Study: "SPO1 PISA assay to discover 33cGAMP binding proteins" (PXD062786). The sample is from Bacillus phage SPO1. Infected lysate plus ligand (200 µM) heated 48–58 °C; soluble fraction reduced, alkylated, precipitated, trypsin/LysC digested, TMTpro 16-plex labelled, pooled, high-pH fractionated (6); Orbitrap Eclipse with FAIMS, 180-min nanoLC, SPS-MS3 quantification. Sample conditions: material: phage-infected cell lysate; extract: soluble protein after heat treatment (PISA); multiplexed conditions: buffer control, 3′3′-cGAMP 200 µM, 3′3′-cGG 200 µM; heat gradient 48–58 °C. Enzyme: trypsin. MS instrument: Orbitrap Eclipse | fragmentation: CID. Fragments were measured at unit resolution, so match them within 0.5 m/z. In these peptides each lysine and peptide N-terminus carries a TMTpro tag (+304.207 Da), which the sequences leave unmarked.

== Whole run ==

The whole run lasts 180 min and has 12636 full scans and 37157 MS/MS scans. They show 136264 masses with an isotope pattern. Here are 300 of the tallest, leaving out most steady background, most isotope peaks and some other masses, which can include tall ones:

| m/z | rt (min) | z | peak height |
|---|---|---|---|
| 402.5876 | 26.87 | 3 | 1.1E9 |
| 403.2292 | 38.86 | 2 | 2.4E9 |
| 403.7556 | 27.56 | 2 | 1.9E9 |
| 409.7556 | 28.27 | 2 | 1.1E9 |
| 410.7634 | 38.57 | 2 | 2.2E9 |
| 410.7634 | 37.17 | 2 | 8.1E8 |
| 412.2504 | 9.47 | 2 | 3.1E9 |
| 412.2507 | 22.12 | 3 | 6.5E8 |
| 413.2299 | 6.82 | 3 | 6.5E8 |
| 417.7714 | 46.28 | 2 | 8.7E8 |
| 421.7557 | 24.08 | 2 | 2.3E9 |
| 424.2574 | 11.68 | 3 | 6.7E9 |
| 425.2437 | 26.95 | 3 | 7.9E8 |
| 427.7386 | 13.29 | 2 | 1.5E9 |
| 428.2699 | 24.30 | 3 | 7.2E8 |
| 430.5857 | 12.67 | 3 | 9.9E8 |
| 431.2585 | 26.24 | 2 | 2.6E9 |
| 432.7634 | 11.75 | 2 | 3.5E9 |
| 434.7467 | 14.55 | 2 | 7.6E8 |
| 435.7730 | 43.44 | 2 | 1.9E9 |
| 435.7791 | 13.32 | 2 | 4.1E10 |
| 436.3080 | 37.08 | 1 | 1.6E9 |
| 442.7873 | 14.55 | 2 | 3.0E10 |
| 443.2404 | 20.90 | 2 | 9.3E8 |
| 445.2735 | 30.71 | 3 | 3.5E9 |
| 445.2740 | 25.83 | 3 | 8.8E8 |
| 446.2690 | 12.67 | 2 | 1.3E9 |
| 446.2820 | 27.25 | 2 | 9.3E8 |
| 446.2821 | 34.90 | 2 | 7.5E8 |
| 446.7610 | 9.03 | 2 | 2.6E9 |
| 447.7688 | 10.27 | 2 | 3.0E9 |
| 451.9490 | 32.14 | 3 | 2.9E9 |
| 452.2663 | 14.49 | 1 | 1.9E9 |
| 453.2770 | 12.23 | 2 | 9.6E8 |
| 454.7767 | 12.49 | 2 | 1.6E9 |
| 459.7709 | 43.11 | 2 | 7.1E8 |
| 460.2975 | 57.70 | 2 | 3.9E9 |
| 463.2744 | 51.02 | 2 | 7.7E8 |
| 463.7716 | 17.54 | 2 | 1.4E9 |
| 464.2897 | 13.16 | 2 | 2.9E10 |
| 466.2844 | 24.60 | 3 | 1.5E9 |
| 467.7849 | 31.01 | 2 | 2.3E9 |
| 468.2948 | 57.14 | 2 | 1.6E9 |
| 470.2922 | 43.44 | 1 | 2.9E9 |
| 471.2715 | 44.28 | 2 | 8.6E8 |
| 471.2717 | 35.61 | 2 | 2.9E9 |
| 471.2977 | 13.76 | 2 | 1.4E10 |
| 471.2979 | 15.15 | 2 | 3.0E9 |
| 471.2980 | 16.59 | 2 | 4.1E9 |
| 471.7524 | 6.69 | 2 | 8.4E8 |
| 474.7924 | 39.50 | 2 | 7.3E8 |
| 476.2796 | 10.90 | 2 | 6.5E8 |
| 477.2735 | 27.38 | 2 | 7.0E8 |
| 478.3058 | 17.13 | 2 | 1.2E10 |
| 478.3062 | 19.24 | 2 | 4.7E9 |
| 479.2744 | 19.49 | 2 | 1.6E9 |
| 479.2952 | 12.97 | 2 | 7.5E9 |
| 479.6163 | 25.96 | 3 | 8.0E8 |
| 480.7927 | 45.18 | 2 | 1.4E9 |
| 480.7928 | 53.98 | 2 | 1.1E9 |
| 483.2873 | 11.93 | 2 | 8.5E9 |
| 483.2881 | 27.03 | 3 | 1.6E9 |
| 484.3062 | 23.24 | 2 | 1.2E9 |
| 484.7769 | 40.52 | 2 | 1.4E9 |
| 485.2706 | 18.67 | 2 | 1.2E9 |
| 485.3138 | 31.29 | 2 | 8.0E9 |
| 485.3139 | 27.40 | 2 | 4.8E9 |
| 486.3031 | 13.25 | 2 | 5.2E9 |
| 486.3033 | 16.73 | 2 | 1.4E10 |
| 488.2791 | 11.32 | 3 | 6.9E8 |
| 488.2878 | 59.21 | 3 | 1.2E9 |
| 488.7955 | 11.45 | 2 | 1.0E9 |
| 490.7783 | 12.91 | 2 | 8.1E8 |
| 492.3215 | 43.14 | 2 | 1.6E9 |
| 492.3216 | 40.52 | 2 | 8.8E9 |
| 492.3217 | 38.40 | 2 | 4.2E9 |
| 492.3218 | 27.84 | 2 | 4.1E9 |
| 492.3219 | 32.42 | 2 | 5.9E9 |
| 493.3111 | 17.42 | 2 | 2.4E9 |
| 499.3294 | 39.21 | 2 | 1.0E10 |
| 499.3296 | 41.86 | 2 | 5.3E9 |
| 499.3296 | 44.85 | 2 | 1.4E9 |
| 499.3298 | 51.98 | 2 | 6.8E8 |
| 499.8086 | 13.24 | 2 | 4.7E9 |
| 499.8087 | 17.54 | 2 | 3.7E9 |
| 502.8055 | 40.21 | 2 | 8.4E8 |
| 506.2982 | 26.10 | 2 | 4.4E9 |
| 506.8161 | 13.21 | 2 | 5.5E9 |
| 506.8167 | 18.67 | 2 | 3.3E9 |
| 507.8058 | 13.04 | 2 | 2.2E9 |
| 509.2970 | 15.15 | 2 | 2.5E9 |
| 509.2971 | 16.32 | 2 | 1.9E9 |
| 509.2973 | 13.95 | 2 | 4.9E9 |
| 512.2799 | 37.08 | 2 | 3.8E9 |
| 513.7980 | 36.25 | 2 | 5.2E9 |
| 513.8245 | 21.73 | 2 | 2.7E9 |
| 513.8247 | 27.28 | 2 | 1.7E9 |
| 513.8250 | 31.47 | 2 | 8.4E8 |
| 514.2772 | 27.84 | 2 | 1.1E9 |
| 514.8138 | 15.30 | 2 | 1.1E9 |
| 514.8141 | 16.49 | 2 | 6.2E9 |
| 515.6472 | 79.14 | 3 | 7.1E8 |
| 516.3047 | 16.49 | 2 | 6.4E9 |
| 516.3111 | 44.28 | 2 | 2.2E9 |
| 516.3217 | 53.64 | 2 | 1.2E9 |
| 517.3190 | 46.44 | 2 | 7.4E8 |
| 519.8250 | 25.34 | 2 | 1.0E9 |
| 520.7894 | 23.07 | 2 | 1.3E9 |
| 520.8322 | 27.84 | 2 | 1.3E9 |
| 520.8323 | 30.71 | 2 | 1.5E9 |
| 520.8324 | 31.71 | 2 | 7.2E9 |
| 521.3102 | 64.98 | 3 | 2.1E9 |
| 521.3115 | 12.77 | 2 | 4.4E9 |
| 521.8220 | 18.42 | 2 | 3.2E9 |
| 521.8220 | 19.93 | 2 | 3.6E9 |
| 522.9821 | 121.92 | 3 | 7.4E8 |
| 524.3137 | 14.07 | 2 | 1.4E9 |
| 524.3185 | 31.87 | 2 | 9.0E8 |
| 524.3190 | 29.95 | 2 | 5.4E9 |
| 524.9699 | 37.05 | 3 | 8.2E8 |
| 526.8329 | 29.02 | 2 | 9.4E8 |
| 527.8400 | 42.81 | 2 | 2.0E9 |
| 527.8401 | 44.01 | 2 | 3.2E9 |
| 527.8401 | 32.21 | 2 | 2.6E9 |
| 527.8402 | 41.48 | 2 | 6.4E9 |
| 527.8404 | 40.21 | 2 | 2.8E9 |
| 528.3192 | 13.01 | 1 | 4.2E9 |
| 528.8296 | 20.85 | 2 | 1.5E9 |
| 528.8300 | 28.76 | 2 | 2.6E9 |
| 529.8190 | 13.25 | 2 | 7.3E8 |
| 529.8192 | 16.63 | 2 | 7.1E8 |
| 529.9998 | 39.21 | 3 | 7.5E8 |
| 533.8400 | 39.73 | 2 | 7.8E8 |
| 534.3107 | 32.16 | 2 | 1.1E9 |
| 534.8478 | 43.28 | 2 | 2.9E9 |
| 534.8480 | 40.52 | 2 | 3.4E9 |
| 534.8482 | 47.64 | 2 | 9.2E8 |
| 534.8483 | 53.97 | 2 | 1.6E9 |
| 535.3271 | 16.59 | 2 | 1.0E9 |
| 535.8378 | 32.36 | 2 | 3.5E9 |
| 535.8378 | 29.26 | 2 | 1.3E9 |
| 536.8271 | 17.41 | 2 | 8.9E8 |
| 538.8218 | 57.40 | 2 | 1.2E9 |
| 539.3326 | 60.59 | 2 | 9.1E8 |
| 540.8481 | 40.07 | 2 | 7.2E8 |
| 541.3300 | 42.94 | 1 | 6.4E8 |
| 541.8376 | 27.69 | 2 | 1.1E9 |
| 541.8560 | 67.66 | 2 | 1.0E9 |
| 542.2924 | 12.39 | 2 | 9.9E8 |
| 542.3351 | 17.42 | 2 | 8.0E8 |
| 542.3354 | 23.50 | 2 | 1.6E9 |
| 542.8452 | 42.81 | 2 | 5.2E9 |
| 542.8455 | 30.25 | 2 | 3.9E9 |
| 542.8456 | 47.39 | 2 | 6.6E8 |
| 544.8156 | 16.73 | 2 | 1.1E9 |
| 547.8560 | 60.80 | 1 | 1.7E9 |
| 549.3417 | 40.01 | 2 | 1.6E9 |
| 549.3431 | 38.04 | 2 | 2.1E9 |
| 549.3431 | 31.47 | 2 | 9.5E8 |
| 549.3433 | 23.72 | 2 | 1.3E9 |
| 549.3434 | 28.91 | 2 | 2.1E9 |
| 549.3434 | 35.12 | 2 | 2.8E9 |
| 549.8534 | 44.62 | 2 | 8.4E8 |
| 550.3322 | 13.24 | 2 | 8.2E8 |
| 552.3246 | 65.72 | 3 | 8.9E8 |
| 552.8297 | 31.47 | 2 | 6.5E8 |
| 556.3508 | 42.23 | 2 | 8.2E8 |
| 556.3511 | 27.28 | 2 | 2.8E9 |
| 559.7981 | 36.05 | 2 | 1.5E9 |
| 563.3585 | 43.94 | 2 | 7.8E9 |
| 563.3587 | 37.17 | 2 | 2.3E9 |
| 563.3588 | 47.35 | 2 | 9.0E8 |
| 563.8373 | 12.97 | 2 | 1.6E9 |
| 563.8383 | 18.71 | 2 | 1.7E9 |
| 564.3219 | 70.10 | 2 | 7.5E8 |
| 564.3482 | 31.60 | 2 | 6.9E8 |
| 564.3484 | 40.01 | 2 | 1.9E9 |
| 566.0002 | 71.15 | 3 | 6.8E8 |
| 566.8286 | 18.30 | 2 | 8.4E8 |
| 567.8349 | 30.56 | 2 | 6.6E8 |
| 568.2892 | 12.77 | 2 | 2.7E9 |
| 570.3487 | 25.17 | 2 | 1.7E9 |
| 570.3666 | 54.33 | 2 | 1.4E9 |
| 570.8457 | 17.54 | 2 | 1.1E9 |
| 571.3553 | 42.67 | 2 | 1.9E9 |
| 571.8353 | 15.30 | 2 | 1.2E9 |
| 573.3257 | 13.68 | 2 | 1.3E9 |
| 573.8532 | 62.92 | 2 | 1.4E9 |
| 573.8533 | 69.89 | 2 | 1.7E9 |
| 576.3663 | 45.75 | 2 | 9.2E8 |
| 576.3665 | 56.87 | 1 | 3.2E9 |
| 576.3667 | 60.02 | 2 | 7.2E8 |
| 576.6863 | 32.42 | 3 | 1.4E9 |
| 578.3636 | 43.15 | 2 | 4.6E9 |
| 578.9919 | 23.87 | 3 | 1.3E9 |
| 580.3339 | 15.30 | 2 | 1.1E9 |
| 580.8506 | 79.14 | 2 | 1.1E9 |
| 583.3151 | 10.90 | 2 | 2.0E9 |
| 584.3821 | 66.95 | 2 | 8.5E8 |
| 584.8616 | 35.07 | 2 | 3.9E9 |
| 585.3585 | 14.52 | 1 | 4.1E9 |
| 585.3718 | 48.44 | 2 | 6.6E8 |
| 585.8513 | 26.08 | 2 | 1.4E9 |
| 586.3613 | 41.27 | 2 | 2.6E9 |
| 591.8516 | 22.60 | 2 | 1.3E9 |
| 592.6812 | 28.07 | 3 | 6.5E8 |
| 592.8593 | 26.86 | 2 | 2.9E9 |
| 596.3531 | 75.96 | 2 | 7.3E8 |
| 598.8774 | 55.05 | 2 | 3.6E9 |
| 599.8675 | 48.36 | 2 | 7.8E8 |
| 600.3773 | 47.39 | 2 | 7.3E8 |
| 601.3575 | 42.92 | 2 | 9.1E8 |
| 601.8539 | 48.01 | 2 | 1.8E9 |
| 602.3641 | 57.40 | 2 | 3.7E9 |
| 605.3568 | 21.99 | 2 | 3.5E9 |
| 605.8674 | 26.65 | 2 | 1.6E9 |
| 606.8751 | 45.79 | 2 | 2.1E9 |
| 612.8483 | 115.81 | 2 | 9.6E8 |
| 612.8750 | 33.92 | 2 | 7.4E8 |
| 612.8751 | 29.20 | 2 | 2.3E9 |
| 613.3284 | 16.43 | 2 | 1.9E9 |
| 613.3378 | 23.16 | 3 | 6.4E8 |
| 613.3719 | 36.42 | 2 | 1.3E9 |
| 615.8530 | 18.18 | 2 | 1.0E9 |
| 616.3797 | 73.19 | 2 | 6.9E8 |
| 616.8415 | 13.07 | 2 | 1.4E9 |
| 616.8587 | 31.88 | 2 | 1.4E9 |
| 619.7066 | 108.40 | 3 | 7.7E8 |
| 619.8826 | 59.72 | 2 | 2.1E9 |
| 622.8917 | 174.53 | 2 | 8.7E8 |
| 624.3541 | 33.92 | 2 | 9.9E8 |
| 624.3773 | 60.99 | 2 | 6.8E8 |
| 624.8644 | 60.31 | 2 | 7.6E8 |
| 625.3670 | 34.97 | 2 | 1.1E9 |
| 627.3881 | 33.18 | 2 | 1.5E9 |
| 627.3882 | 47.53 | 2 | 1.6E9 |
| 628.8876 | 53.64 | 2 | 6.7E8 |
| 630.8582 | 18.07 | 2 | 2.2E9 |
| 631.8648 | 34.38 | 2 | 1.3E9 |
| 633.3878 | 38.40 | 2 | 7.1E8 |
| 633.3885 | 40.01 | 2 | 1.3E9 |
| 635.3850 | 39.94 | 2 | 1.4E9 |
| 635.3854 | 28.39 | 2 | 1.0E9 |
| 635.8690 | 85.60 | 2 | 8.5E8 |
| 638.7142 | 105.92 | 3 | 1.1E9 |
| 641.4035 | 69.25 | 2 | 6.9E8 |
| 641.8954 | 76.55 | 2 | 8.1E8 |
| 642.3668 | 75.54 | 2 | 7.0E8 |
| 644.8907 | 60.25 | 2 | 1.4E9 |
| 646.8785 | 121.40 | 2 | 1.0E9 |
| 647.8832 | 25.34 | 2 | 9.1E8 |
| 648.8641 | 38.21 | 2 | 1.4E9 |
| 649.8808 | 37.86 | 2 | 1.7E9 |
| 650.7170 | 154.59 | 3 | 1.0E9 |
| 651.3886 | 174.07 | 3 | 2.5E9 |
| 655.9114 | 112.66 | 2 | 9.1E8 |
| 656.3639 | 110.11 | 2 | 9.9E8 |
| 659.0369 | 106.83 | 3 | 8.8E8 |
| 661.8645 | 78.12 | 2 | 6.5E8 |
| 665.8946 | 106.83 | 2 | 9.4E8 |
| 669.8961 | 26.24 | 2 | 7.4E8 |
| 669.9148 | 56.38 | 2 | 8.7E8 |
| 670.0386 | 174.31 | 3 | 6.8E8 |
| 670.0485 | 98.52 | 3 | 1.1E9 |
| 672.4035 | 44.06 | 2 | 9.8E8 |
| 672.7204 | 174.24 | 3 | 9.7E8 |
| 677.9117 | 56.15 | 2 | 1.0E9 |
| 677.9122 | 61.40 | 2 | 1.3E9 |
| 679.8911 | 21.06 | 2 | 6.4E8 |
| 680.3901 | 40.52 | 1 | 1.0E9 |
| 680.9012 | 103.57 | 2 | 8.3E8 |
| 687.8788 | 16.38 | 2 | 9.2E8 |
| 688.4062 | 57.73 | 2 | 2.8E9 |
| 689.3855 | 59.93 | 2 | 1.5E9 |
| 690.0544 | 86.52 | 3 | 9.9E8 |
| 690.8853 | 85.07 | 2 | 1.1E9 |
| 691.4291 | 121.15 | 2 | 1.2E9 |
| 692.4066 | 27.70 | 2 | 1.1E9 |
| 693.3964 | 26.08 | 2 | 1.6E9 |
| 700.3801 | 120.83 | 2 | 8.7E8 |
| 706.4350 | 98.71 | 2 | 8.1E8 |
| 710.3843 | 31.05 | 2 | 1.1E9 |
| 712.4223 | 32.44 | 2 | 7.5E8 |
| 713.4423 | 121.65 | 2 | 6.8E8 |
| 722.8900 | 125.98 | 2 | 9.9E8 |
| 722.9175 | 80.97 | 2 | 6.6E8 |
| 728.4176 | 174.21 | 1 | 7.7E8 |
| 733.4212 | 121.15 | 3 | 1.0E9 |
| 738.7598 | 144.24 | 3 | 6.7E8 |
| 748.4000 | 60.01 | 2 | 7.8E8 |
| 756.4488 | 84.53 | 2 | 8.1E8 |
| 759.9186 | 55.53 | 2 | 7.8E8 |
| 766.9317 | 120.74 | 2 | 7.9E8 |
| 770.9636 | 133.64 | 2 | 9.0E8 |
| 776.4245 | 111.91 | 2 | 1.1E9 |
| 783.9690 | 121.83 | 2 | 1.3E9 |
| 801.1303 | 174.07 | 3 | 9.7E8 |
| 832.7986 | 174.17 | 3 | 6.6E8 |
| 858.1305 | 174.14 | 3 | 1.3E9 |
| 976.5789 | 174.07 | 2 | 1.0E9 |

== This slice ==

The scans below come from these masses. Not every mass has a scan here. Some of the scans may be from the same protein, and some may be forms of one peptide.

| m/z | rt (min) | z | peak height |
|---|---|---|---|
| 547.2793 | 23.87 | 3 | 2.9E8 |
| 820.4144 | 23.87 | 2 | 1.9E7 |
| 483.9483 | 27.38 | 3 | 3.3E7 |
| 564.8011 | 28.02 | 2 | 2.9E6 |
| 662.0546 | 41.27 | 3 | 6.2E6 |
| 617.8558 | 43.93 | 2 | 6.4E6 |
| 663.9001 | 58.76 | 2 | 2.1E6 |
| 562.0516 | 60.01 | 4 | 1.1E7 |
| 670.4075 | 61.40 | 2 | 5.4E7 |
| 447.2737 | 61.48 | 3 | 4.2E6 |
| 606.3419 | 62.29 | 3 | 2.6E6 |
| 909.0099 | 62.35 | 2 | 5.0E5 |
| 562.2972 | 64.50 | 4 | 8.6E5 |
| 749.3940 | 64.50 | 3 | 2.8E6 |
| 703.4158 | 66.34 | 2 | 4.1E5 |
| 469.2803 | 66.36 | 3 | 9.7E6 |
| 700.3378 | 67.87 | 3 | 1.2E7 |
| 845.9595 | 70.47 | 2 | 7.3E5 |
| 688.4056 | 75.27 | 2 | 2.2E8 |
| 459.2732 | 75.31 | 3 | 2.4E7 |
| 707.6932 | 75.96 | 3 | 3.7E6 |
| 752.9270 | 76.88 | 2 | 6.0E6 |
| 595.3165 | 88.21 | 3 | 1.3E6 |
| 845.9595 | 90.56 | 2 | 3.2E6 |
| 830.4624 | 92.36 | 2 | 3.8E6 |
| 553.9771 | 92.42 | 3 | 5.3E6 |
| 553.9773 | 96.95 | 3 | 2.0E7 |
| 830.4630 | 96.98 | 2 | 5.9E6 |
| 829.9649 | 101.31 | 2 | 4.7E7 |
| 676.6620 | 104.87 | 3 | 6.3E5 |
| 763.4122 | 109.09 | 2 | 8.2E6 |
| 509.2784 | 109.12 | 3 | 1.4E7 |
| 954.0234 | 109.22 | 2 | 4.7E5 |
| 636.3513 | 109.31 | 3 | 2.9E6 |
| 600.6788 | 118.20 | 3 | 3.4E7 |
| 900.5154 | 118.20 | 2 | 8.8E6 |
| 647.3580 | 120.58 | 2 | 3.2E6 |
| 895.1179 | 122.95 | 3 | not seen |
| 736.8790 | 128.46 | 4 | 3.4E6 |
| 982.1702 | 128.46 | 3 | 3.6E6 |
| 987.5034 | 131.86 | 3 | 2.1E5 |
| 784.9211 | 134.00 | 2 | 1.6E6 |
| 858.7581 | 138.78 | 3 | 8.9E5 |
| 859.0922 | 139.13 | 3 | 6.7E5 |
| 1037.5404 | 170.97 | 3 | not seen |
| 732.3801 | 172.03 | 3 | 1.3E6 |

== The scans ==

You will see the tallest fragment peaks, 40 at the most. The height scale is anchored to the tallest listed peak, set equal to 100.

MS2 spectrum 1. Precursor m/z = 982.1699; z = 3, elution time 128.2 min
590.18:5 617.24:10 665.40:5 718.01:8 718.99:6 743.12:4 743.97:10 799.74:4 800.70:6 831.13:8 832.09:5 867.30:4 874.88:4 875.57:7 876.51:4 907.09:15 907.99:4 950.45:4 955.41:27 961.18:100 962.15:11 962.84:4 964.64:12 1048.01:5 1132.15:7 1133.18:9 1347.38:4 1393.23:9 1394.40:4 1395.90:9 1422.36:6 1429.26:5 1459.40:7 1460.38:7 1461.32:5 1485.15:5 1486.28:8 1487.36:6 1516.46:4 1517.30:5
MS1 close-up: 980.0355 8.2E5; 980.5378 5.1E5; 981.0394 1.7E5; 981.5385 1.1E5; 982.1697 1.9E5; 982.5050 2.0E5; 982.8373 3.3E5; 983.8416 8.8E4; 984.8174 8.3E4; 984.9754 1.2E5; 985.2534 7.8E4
Interpreted peaks: y18-H2O²⁺ 955.41, y17²⁺ 907.09, y18²⁺ 964.64, b9²⁺ 617.24, b5 831.13, b4 718.01, b8 1132.15, b11 isotope 1460.38, b11 1459.40, b14²⁺ 875.57, b5 isotope 832.09, y15²⁺ 799.74, b12 1516.46
Peptide matches:
1) GEVQIGEDTIIGPHTEIM[Oxidation]NSAIGSR (0.90)

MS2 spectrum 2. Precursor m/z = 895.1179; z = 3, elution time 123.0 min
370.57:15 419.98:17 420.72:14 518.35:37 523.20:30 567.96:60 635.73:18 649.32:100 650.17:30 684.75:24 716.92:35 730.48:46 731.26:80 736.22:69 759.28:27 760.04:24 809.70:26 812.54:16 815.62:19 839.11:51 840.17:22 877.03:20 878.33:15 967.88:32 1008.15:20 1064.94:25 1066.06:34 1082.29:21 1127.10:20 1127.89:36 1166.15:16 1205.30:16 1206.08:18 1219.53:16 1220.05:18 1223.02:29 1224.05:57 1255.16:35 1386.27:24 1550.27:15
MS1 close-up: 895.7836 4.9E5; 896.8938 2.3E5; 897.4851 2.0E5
Interpreted peaks: b9²⁺ 649.32, b10²⁺ 731.26, b8²⁺ 567.96, b7²⁺ 518.35, b20²⁺ 1255.16, b15²⁺ 967.88, b11²⁺ 759.28, y19²⁺ 1064.94, y12-H2O²⁺ 684.75, b17²⁺ 1082.29, b19²⁺ 1220.05, b4²⁺ 370.57, b5²⁺ 420.72
Peptide matches:
1) IHANVPVVYYGTGEENDFQAR (0.99)

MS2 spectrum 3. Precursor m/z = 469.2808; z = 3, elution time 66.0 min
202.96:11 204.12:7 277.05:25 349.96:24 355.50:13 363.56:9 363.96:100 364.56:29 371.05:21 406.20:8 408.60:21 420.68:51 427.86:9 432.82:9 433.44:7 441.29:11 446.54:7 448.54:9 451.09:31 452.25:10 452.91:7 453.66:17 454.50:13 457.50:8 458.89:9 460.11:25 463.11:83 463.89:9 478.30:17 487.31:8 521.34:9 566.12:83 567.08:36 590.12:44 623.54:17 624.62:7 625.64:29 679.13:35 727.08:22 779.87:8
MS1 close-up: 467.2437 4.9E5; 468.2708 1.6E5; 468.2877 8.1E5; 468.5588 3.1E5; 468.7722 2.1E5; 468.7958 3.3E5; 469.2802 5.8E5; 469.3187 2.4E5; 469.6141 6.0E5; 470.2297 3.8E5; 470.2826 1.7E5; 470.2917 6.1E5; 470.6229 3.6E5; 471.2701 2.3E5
Interpreted peaks: b4²⁺ 363.96, prec-H2O³⁺ 463.11, y2 566.12, b5²⁺ 420.68, b3 590.12, y2 isotope 567.08, y3 679.13, y1 451.09, b4 727.08, y4²⁺ 408.60, b6²⁺ 478.30, y1 isotope 452.25
Peptide matches:
1) GLDHLDK (0.90)

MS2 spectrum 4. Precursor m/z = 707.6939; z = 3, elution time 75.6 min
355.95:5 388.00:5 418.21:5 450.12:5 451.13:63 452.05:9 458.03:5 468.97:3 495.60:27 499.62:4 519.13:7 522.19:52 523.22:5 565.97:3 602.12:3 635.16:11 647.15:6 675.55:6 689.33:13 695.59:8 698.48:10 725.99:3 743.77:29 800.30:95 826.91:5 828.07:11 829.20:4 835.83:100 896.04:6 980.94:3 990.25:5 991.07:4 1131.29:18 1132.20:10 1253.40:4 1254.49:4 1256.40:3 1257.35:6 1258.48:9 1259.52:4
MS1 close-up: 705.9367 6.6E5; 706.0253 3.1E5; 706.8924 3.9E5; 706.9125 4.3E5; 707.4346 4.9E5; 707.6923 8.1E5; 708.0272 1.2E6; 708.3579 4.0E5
Interpreted peaks: no ion series assigned
Peptide matches: no peptide assigned

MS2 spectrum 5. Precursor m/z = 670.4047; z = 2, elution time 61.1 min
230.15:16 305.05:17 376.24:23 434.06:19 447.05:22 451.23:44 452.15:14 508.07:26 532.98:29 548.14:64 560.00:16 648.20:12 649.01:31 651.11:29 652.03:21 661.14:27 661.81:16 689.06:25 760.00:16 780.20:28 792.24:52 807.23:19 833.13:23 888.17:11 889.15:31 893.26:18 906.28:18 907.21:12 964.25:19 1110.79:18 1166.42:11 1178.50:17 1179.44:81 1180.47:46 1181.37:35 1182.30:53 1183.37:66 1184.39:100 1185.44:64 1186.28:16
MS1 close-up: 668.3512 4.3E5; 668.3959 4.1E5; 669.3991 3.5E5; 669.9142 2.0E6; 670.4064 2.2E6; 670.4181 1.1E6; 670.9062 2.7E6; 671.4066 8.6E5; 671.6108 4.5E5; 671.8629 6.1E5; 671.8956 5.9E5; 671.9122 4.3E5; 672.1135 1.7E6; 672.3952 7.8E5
Interpreted peaks: y1 451.23, b6 889.15, y3 651.11, y4 780.20, prec-H2O²⁺ 661.14, b4 689.06, b1 376.24, b2 447.05, y1-NH3 434.06, y6 964.25, y5 893.26, b5 760.00, b3 560.00, y1 isotope 452.15
Peptide matches:
1) AAIEAEK (0.85)

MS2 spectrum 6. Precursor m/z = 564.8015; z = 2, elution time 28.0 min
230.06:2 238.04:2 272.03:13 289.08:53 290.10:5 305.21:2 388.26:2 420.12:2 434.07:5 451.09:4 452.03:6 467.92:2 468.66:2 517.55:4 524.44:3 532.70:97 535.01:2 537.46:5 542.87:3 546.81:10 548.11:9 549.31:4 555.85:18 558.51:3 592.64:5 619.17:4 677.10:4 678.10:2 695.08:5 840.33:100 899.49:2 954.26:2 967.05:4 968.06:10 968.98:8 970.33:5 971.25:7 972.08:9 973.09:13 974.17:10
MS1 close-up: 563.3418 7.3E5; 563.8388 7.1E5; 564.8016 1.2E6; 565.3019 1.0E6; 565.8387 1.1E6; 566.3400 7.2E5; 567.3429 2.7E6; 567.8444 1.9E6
Interpreted peaks: b5 840.33, y2 289.08, prec-H2O²⁺ 555.85, y2-NH3 272.03, b6 954.26
Peptide matches:
1) YGSIDNR (0.80)

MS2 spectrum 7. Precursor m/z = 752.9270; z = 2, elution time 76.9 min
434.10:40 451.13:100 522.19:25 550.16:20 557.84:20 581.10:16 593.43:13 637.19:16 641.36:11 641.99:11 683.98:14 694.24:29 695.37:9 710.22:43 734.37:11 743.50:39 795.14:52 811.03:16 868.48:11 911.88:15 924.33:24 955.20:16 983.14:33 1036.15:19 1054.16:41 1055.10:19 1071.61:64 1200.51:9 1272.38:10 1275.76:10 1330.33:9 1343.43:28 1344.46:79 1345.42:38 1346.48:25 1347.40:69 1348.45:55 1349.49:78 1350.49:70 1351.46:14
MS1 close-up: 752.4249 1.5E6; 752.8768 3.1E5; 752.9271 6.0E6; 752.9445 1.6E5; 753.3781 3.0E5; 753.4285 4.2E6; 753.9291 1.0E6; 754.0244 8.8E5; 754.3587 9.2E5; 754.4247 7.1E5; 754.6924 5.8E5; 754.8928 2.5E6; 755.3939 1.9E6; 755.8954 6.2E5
Interpreted peaks: no ion series assigned
Peptide matches: none found

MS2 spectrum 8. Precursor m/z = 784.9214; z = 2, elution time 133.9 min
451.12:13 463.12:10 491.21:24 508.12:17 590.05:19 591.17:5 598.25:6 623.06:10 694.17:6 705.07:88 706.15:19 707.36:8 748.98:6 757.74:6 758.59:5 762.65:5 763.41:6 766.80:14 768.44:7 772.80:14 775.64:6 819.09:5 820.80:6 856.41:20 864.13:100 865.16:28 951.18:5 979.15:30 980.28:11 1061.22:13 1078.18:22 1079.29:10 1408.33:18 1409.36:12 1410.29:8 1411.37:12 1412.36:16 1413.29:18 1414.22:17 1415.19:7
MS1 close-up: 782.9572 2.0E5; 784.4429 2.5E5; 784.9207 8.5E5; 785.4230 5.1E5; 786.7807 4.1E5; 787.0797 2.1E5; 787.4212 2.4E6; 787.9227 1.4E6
Interpreted peaks: y8 864.13, b3 705.07, y9 979.15, y8 isotope 865.16, b1 491.21, y10 1078.18, b3 isotope 706.15, b2 590.05, y4 508.12, b7 1061.22, y9 isotope 980.28, a1 463.12, y10 isotope 1079.29, prec-H2O²⁺ 775.64, b5 819.09, b2 isotope 591.17
Peptide matches:
1) WVN[Deamidated]GGIEYIGR (0.98)

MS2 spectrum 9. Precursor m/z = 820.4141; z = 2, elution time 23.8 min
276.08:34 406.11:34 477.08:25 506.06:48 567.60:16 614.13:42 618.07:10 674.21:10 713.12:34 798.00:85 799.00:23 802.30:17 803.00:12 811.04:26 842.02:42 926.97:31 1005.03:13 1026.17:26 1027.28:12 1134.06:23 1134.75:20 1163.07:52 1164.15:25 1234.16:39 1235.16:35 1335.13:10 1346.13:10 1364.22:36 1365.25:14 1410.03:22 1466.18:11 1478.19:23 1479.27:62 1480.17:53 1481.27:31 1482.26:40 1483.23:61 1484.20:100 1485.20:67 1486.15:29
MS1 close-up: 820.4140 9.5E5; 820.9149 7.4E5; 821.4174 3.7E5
Interpreted peaks: y6 798.00, y9 1163.07, y4 506.06, b3 614.13, b5 842.02, y10 1234.16, b9 1364.22, y10 isotope 1235.16, b4 713.12, y2 276.08, b1 406.11, y7 926.97, y8 1026.17, prec-H2O²⁺ 811.04, b2 477.08, y9 isotope 1164.15, y6 isotope 799.00, b7²⁺ 567.60, b9 isotope 1365.25, y8 isotope 1027.28
Peptide matches:
1) TAHVEYETETR (0.99)

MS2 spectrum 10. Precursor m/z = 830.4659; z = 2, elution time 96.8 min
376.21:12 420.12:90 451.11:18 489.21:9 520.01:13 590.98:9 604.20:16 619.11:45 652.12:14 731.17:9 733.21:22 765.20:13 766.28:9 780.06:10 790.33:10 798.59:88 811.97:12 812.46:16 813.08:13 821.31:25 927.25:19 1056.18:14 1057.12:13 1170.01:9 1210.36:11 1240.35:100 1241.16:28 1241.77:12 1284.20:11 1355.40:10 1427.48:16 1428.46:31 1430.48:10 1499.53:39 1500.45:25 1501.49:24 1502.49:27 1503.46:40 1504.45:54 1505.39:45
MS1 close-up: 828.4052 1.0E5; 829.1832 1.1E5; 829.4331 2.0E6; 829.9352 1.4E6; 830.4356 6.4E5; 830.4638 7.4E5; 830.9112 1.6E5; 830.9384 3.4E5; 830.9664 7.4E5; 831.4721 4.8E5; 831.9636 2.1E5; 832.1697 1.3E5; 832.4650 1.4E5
Interpreted peaks: y8 1240.35, b1 420.12, y8 isotope 1241.16, prec-H2O²⁺ 821.31, b4 733.21, y5 927.25, y1 451.11, b3 604.20, y6 1056.18, y3 652.12
Peptide matches:
1) N[Deamidated]ALEQFNSK (0.95)

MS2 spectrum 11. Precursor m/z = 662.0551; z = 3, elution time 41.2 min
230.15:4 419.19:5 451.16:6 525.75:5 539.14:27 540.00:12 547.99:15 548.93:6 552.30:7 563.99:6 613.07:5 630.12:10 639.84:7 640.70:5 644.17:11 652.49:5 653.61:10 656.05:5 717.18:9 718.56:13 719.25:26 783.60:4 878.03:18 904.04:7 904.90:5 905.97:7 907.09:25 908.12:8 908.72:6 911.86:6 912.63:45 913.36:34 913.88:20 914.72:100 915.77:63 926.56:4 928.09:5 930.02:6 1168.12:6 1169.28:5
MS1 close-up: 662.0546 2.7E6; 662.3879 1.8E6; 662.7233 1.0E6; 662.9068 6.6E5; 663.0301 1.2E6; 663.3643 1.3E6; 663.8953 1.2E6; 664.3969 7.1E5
Interpreted peaks: b4²⁺ 539.14, y7²⁺ 719.25, y5 907.09, b2 547.99, b7²⁺ 717.18, y5 isotope 908.12, y2 552.30, b2 isotope 548.93, y1 451.16, prec-H2O³⁺ 656.05, b6²⁺ 652.49, b1 419.19, y8²⁺ 783.60
Peptide matches:
1) NEPKPEETK (0.75)

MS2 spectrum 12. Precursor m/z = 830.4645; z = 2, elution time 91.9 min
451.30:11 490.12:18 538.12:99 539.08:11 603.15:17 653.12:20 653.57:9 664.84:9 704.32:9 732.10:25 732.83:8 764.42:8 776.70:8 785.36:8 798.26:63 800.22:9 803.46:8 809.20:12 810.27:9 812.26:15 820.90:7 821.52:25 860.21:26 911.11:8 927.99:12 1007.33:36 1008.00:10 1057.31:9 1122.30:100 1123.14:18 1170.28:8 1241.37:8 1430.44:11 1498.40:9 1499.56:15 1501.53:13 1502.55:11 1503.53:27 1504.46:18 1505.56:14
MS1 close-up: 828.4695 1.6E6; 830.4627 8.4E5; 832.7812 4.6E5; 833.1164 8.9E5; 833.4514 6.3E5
Interpreted peaks: b7 1122.30, y2 538.12, b6 1007.33, b5 860.21, prec-H2O²⁺ 821.52, b4 732.10, y3 653.12, b7 isotope 1123.14, b2 490.12, b3 603.15, y1 451.30, y2 isotope 539.08, y6 1057.31, y4 800.22, y7 1170.28, y8 1241.37, y5-NH3 911.11
Peptide matches:
1) NALEQFN[Deamidated]SK (0.99)

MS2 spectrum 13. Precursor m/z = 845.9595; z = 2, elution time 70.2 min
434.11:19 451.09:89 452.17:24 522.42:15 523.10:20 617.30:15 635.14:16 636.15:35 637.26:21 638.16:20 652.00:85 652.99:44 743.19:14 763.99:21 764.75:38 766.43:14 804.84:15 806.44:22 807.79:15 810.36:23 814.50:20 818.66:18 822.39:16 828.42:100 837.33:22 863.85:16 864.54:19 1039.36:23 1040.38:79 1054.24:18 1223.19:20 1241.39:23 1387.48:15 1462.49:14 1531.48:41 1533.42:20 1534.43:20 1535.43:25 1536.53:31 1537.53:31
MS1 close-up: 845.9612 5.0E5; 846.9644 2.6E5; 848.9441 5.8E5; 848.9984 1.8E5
Interpreted peaks: y1 451.09, b2 652.00, b2 isotope 652.99, y1 isotope 452.17, y7 1039.36, b1 434.11, b6 1054.24, y4 766.43
Peptide matches:
1) EW[Dioxidation]SVSESVK (0.90)

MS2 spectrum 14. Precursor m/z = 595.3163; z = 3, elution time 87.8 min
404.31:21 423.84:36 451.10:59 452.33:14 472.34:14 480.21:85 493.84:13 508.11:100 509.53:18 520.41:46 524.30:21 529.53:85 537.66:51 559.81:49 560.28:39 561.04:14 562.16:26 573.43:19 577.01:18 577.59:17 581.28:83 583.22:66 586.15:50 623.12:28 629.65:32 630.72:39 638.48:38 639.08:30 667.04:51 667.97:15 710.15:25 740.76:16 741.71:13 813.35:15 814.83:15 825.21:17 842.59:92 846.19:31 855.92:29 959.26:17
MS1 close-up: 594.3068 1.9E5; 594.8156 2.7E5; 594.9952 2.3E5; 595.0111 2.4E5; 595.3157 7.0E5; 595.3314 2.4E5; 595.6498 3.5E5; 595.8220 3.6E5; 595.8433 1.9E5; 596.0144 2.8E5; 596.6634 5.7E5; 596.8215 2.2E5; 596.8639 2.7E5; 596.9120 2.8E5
Interpreted peaks: y2 508.11, b6²⁺ 480.21, b8²⁺ 581.28, y1 451.10, b10²⁺ 667.04, b7²⁺ 537.66, b9²⁺ 638.48, b5²⁺ 423.84, b9-H2O²⁺ 629.65, b5 846.19, y3 623.12, y4 710.15, y8-H2O²⁺ 577.59, b6 959.26, y5 825.21
Peptide matches:
1) SYGYALDSDGK (0.99)

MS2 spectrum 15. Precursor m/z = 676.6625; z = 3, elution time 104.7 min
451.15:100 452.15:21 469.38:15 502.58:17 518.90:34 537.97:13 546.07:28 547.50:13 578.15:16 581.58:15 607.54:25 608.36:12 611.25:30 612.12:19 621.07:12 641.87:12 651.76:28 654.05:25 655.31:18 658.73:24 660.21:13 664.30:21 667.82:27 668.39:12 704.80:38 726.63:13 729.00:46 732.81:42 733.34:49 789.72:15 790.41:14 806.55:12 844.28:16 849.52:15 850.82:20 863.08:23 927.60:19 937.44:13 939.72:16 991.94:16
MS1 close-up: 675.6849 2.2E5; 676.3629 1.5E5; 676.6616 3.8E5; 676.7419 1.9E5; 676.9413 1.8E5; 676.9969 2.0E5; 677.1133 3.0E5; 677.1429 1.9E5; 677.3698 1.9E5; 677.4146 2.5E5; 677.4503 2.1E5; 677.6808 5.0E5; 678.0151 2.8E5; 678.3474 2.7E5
Interpreted peaks: b11-H2O²⁺ 732.81, b7²⁺ 518.90, y10²⁺ 611.25, b13²⁺ 863.08, b14²⁺ 927.60, b5-H2O 790.41, b8²⁺ 547.50, b6 937.44, b10²⁺ 668.39, y6 or b12²⁺ 806.55
Peptide matches:
1) ESTEGEVGELM[Oxidation]ELER (0.75)

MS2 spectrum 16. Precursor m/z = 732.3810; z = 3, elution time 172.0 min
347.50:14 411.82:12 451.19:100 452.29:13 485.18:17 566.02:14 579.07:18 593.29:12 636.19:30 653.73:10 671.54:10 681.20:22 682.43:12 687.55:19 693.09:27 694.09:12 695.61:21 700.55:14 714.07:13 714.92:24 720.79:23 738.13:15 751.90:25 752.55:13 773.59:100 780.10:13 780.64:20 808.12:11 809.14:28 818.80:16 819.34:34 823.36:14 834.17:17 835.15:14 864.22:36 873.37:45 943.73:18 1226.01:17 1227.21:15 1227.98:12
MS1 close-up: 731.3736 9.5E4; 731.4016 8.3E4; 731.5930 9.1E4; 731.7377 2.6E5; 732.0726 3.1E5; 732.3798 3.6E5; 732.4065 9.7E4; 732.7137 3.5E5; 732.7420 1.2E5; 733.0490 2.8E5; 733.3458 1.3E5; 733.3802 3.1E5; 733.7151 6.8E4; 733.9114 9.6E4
Interpreted peaks: no ion series assigned
Peptide matches: no confident match

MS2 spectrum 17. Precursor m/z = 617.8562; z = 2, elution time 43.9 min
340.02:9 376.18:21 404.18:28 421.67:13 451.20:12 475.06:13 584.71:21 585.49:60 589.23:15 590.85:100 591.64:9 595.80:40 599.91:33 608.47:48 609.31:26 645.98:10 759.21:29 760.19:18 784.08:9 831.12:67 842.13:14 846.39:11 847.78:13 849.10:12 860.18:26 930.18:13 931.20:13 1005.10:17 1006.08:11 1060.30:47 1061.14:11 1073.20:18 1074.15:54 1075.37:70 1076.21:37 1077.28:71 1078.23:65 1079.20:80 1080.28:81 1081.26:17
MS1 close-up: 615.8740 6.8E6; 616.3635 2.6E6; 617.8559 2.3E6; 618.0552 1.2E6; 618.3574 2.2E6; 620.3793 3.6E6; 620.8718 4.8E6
Interpreted peaks: y8 831.12, prec-H2O²⁺ 608.47, b8 1060.30, b5 759.21, b1 404.18, b6 860.18, a1 376.18, b3 or y5 589.23, b2 475.06, b7 931.20, b8 isotope 1061.14, y6 or b4 645.98
Peptide matches:
1) VANGLTAER (0.99)

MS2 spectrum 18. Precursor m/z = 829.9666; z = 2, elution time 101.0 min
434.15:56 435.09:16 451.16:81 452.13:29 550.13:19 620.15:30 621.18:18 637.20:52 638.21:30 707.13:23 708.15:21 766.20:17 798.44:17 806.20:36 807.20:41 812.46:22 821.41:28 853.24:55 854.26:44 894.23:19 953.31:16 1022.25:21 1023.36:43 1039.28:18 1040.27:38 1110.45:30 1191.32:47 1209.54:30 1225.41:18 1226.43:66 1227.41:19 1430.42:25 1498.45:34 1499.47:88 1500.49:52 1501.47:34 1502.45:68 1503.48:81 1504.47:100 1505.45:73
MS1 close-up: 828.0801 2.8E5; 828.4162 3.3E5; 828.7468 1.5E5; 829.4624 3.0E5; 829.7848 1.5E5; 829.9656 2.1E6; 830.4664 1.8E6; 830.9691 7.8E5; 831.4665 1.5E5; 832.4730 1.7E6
Compared with scan 13, the neutral mass is about 31.99 Da lighter. Recurring here: scan 13's b1, y1, y4 and y7. Moved by the same mass: scan 13's b2 to 620.15, b6 to 1022.25.
Interpreted peaks: y1 451.16, b1 434.15, y5 853.24, y3 637.20, b4 806.20, b2 620.15, y1 isotope 452.13, b3 707.13, b6 1022.25, y2 550.13, y7 1039.28, y8 1225.41, y4 766.20, b1 isotope 435.09
Peptide matches:
1) EWSVSESVK (0.99)

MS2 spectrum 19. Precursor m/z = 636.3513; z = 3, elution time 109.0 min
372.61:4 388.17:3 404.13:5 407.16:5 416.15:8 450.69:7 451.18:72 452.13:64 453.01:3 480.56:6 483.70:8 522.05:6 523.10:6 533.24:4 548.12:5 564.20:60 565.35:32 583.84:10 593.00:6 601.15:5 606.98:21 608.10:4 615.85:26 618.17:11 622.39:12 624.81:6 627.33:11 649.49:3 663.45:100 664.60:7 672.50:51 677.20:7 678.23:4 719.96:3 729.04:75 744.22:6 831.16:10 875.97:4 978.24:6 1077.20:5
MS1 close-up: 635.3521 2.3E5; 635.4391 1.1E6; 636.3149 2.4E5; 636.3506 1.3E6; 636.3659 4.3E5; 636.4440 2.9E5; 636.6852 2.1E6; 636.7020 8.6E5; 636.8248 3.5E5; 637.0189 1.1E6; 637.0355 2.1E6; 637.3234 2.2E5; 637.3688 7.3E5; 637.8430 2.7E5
Interpreted peaks: b9-H2O²⁺ 663.45, b10²⁺ 729.04, y1 451.18, y2 564.20, b9²⁺ or y9²⁺ 672.50, b8²⁺ 615.85, b6²⁺ 483.70
Peptide matches:
1) EEAANM[Oxidation]YTILK (0.90)

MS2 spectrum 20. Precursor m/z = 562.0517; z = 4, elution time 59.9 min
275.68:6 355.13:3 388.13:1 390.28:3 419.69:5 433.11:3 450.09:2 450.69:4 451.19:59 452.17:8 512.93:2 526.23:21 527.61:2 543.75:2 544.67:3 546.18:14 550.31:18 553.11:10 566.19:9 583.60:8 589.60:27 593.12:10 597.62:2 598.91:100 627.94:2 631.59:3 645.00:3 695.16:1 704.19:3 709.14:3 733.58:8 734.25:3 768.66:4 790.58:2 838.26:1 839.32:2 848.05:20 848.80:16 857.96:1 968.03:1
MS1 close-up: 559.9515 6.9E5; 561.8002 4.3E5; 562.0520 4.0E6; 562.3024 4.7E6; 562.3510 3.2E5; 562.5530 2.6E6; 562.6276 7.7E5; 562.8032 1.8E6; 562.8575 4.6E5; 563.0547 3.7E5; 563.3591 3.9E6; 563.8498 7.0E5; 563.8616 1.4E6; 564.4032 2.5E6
Interpreted peaks: y13-H2O³⁺ or b14³⁺ 598.91, y1 451.19, b7²⁺ 526.23, b13²⁺ 848.05, y2 550.31, b3 546.18, b8-NH3²⁺ or b8-H2O²⁺ 566.19, b11²⁺ 733.58, y1 isotope 452.17, y2²⁺ 275.68, y11²⁺ 768.66, y10²⁺ 704.19, b9²⁺ 631.59, b4 709.14, b2 433.11, y4²⁺ 390.28, y11³⁺ 512.93, y8²⁺ 597.62
Peptide matches:
1) GAIYEGRPNGM[Oxidation]NDVK (0.99)

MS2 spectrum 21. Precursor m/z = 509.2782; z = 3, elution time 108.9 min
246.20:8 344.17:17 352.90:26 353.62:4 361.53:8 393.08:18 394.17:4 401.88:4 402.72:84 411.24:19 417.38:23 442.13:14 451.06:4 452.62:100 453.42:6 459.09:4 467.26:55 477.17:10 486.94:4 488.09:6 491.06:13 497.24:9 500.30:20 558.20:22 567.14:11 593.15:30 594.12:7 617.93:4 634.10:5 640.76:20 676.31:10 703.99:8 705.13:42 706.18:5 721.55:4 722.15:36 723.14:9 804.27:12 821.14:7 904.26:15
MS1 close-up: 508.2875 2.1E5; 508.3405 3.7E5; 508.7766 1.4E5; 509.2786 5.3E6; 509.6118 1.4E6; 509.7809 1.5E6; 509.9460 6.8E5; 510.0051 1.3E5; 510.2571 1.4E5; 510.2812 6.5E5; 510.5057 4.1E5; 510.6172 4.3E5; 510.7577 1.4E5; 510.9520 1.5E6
Interpreted peaks: b5²⁺ 402.72, b6²⁺ 467.26, b4 or y6-NH3 705.13, y6 722.15, y5 593.15, b8-H2O²⁺ 558.20, b9²⁺ 640.76, y7²⁺ 411.24, y3 393.08, b5 804.27, b8²⁺ 567.14, b10²⁺ 676.31, y9²⁺ 497.24, y6 isotope 723.14, y6²⁺ 361.53, y5 isotope 594.12, y7 821.14, b3 634.10, y3 isotope 394.17
Peptide matches:
1) VETAVESLM[Oxidation]AR (0.99)

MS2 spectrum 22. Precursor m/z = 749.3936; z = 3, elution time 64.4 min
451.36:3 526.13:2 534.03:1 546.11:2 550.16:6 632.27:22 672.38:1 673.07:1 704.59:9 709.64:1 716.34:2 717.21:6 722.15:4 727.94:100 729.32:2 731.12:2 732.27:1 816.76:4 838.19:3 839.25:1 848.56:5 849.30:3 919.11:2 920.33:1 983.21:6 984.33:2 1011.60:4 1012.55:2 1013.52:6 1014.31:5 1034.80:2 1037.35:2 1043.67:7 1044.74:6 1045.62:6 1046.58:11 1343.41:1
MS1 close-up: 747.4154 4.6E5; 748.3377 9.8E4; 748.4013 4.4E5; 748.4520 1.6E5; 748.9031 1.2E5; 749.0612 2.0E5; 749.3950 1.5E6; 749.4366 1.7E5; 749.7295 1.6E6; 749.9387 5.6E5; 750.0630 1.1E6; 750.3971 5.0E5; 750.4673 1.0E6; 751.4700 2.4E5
Interpreted peaks: b9²⁺ 632.27, y10²⁺ 704.59, y2 550.16, y6 983.21, b13²⁺ 848.56, b5 838.19, y6 isotope 984.33, b5 isotope 839.25
Peptide matches:
1) GAIYEGRPN[Deamidated]GM[Oxidation]NDVK (0.90)

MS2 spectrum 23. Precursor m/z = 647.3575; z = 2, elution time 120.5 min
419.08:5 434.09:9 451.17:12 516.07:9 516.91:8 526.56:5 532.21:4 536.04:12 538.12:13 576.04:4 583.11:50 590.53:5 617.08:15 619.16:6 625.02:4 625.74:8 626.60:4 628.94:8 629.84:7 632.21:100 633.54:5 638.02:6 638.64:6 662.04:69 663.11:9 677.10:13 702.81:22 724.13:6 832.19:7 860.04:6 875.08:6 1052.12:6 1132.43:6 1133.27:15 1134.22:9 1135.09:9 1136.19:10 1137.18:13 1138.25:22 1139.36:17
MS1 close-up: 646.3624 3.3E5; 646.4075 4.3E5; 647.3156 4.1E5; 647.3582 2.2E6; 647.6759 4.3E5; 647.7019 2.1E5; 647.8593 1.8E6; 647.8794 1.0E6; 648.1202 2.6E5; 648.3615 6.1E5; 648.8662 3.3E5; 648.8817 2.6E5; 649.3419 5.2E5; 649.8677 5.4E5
Interpreted peaks: y5 632.21, b3 662.04, b1 434.09, b3 isotope 663.11, b5 832.19
Peptide matches:
1) ELDLGWTR (0.70)

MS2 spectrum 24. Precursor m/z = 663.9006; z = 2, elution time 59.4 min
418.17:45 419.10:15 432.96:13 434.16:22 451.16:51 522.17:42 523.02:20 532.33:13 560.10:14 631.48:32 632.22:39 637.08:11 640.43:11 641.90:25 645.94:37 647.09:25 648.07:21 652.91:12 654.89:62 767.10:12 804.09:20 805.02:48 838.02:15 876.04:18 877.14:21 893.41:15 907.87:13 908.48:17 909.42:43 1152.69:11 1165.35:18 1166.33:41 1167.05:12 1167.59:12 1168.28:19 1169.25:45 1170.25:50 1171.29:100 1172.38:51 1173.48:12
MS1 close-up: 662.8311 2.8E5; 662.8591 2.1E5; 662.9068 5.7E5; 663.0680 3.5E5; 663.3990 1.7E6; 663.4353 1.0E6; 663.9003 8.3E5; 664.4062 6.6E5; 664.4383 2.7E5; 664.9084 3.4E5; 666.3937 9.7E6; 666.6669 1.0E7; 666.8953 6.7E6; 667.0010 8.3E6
Interpreted peaks: no ion series assigned
Peptide matches: no confident match

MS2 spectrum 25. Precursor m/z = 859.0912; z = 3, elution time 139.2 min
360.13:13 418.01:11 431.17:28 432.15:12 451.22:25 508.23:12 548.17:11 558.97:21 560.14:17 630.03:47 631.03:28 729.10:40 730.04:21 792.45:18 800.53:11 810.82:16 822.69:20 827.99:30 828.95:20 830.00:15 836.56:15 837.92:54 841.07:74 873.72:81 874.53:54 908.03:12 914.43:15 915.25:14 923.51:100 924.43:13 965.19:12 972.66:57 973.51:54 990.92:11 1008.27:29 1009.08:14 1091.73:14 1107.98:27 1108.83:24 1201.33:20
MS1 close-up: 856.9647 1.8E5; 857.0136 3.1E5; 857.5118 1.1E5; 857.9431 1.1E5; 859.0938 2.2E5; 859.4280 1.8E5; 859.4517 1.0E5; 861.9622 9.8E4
Interpreted peaks: b13²⁺ 923.51, b12²⁺ 873.72, b14²⁺ 972.66, y6 630.03, y7 729.10, y8 827.99, b15²⁺ 1008.27, y4 431.17, b17²⁺ 1107.98, y7 isotope 730.04, y5 558.97, y8 isotope 828.95, b11²⁺ 792.45, b13-H2O²⁺ 914.43, y3 360.13, b1 418.01
Peptide matches:
1) IDYLTADEEDNYVVAQANAR isolated at M+1 (0.90)

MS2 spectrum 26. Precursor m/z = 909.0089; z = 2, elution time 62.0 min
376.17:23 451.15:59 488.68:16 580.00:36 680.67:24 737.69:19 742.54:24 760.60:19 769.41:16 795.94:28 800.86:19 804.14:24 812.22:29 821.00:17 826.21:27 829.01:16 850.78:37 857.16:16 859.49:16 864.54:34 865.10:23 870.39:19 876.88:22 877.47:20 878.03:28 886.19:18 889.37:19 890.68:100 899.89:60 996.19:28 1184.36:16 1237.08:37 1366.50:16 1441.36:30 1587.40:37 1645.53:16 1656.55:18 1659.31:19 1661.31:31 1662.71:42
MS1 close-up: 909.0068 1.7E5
Interpreted peaks: prec-H2O²⁺ 899.89, y1 451.15, y2 580.00, y11 1441.36, y6 996.19, b1 376.17, b6 821.00, y8 1184.36, b11 or y10-H2O 1366.50
Peptide matches:
1) AGTVTSSTVEEK (0.90)

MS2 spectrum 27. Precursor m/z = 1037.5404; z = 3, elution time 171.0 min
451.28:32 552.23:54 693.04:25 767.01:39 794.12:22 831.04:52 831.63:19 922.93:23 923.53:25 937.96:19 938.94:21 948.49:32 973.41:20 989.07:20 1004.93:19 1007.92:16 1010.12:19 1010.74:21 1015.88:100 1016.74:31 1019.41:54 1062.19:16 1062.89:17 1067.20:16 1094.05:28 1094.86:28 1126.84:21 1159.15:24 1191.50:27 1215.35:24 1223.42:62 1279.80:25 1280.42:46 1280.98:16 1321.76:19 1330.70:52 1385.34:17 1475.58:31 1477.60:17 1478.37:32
Interpreted peaks: b14²⁺ 1223.42, y2 552.23, b16²⁺ 1330.70, b15²⁺ 1280.42, b7²⁺ 767.01, b10²⁺ 948.49, y1 451.28, y5 923.53, b13²⁺ 1159.15, y7 or b14-NH3²⁺ 1215.35, b8²⁺ 831.63, b16-H2O²⁺ 1321.76
Peptide matches:
1) KNELEYFESM[Oxidation]YEEEITK (0.99)

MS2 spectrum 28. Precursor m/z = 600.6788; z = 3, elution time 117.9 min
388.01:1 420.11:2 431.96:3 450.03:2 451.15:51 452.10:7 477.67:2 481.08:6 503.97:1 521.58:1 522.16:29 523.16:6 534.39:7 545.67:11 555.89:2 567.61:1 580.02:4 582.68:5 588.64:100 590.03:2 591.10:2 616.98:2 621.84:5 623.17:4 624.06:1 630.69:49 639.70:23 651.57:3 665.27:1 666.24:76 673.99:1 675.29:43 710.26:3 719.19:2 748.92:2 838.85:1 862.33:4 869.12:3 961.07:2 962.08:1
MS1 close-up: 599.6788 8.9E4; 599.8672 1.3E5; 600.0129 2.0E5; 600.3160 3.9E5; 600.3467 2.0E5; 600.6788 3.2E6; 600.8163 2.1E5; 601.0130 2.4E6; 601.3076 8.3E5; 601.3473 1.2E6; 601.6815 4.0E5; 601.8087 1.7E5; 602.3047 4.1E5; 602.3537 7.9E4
Interpreted peaks: b10-H2O²⁺ 666.24, y1 451.15, b9-H2O²⁺ 630.69, b10²⁺ 675.29, y2 522.16, b7²⁺ 545.67, y1 isotope 452.10, b6²⁺ 481.08, y2 isotope 523.16, b5 862.33, y3 623.17, y4 710.26, y5²⁺ 420.11, y3 isotope 624.06
Peptide matches:
1) TVDEIVESTAK (0.99)

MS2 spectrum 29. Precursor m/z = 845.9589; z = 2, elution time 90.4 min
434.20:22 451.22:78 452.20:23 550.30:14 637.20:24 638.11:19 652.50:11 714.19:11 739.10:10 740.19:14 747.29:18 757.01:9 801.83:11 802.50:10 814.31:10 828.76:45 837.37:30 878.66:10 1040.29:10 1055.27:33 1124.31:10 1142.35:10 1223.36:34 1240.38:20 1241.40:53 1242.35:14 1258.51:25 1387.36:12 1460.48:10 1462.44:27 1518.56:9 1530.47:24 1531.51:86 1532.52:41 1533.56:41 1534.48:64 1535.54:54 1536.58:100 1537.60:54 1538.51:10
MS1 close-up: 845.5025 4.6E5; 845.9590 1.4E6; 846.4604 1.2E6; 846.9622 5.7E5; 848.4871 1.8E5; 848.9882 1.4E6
Interpreted peaks: y1 451.22, y3 637.20, y1 isotope 452.20, b1 434.20, b8 1240.38, y2 550.30
Peptide matches:
1) EW[Dioxidation]SVSESVK (0.40)

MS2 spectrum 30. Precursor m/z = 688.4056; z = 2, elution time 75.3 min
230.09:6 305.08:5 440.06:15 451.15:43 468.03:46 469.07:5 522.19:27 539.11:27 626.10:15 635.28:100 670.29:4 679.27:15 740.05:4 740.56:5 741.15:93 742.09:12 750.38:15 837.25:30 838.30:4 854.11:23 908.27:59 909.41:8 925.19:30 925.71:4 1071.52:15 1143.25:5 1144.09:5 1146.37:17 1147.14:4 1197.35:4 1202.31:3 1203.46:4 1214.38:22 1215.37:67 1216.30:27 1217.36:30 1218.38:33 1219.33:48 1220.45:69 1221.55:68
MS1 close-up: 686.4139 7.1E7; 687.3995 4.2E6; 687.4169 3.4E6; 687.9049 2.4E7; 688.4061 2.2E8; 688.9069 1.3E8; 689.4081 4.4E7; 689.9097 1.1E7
Interpreted peaks: y3 635.28, b4 741.15, y6 908.27, b1 468.03, y1 451.15, b6 925.19, y5 837.25, b2 539.11, y2 522.19, b5 854.11, b3 626.10, y4 750.38, prec-H2O²⁺ 679.27, a1 440.06, b4 isotope 742.09, y6 isotope 909.41, b1 isotope 469.07, y5 isotope 838.30
Peptide matches:
1) YASDLAK (0.99)

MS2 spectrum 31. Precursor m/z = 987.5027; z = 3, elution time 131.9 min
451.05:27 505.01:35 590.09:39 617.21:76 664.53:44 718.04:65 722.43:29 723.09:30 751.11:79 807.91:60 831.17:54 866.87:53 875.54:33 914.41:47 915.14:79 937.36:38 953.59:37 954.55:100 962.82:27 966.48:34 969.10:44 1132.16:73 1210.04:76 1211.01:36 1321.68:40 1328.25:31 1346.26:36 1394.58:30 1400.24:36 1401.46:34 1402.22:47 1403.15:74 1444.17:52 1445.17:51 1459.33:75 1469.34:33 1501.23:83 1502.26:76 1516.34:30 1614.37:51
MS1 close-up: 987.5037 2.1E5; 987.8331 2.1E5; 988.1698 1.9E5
Interpreted peaks: y14 1501.23, y14²⁺ 751.11, y17²⁺ 915.14, y14 isotope 1502.26, b11 1459.33, b8 1132.16, b4 718.04, y15²⁺ 807.91, b5 831.17, y15 1614.37, b22²⁺ 1321.68, y6 or b3 590.09, b10 1346.26, b14²⁺ 875.54, b12 1516.34, y13²⁺ 723.09
Peptide matches:
1) GEVQIGEDTIIGPHTEIM[Dioxidation]NSAIGSR (0.35)

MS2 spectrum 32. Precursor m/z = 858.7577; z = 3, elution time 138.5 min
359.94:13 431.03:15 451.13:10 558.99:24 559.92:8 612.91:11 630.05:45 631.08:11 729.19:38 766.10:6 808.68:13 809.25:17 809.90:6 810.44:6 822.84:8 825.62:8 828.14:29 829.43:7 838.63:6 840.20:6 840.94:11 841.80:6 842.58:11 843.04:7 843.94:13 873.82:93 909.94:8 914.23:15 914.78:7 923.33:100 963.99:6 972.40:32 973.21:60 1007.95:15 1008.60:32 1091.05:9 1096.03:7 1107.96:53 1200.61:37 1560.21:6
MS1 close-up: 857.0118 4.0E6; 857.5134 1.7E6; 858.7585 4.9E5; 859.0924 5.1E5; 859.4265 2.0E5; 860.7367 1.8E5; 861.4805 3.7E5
Interpreted peaks: b13²⁺ 923.33, b12²⁺ 873.82, b14²⁺ or y9-H2O 973.21, b17²⁺ 1107.96, y6 630.05, y7 729.19, b19²⁺ 1200.61, b15²⁺ 1008.60, y8 828.14, y5 558.99, b4 809.25, y4 431.03, b13-H2O²⁺ 914.23, y3 359.94, y6 isotope 631.08, y5 isotope 559.92, b14-H2O²⁺ 963.99
Peptide matches:
1) IDYLTADEEDNYVVAQANAR (0.90)

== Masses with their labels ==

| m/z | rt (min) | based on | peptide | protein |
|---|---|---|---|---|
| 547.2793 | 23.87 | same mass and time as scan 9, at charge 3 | TAHVEYETETR | - |
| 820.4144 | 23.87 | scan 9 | TAHVEYETETR | - |
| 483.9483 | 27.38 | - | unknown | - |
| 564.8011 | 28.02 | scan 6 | YGSIDNR (uncertain) | - |
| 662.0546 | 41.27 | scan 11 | NEPKPEETK (uncertain) | - |
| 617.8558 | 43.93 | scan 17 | VANGLTAER | - |
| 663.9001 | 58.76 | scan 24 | unknown | - |
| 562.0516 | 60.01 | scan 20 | GAIYEGRPNGM[Oxidation]NDVK | - |
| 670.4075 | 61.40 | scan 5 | AAIEAEK | - |
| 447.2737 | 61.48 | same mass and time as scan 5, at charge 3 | AAIEAEK | - |
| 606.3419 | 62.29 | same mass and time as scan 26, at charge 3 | AGTVTSSTVEEK | - |
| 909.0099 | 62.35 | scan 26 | AGTVTSSTVEEK | - |
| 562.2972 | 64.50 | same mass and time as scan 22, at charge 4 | GAIYEGRPN[Deamidated]GM[Oxidation]NDVK | - |
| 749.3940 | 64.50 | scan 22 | GAIYEGRPN[Deamidated]GM[Oxidation]NDVK | - |
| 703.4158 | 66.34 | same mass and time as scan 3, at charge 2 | GLDHLDK | - |
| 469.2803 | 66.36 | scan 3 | GLDHLDK | - |
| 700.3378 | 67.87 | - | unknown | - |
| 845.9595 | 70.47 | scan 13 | EW[Dioxidation]SVSESVK | Gp0.22 (B6V2X1) |
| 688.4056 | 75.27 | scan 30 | YASDLAK | - |
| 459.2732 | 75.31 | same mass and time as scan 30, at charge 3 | YASDLAK | - |
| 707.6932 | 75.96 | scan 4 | unknown | - |
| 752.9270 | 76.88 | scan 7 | unknown | - |
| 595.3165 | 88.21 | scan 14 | SYGYALDSDGK | - |
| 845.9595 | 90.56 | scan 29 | EW[Dioxidation]SVSESVK (only a guess) | Gp0.22 (B6V2X1), if the peptide is right |
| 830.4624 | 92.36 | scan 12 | NALEQFN[Deamidated]SK | Gp0.22 (B6V2X1) |
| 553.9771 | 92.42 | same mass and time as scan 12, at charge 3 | NALEQFN[Deamidated]SK | Gp0.22 (B6V2X1) |
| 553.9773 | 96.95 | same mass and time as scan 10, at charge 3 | N[Deamidated]ALEQFNSK | Gp0.22 (B6V2X1) |
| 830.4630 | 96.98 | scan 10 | N[Deamidated]ALEQFNSK | Gp0.22 (B6V2X1) |
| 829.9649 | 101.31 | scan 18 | EWSVSESVK | Gp0.22 (B6V2X1) |
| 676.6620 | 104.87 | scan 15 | ESTEGEVGELM[Oxidation]ELER (uncertain) | Gp0.22 (B6V2X1), if the peptide is right |
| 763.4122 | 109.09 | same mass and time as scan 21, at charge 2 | VETAVESLM[Oxidation]AR | - |
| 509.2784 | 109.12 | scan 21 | VETAVESLM[Oxidation]AR | - |
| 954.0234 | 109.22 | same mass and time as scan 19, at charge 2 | EEAANM[Oxidation]YTILK | - |
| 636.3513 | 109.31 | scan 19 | EEAANM[Oxidation]YTILK | - |
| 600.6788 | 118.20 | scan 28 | TVDEIVESTAK | - |
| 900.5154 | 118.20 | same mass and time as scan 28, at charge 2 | TVDEIVESTAK | - |
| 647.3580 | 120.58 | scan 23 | ELDLGWTR (uncertain) | - |
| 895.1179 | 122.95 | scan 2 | IHANVPVVYYGTGEENDFQAR | - |
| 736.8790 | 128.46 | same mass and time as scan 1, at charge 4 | GEVQIGEDTIIGPHTEIM[Oxidation]NSAIGSR | - |
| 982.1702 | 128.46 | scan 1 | GEVQIGEDTIIGPHTEIM[Oxidation]NSAIGSR | - |
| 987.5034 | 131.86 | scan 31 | GEVQIGEDTIIGPHTEIM[Dioxidation]NSAIGSR (only a guess) | - |
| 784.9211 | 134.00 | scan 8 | WVN[Deamidated]GGIEYIGR | - |
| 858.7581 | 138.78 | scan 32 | IDYLTADEEDNYVVAQANAR | - |
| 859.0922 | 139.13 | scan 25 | IDYLTADEEDNYVVAQANAR isolated at M+1 | - |
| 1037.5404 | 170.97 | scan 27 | KNELEYFESM[Oxidation]YEEEITK | - |
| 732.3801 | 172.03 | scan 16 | unknown | - |

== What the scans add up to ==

- Scans 10, 12, 13 and 18: 2 peptides of Gp0.22 (0.22, B6V2X1). These scans cover residues 17-34 of its 102 residues. Scans 15 and 29 may belong here too.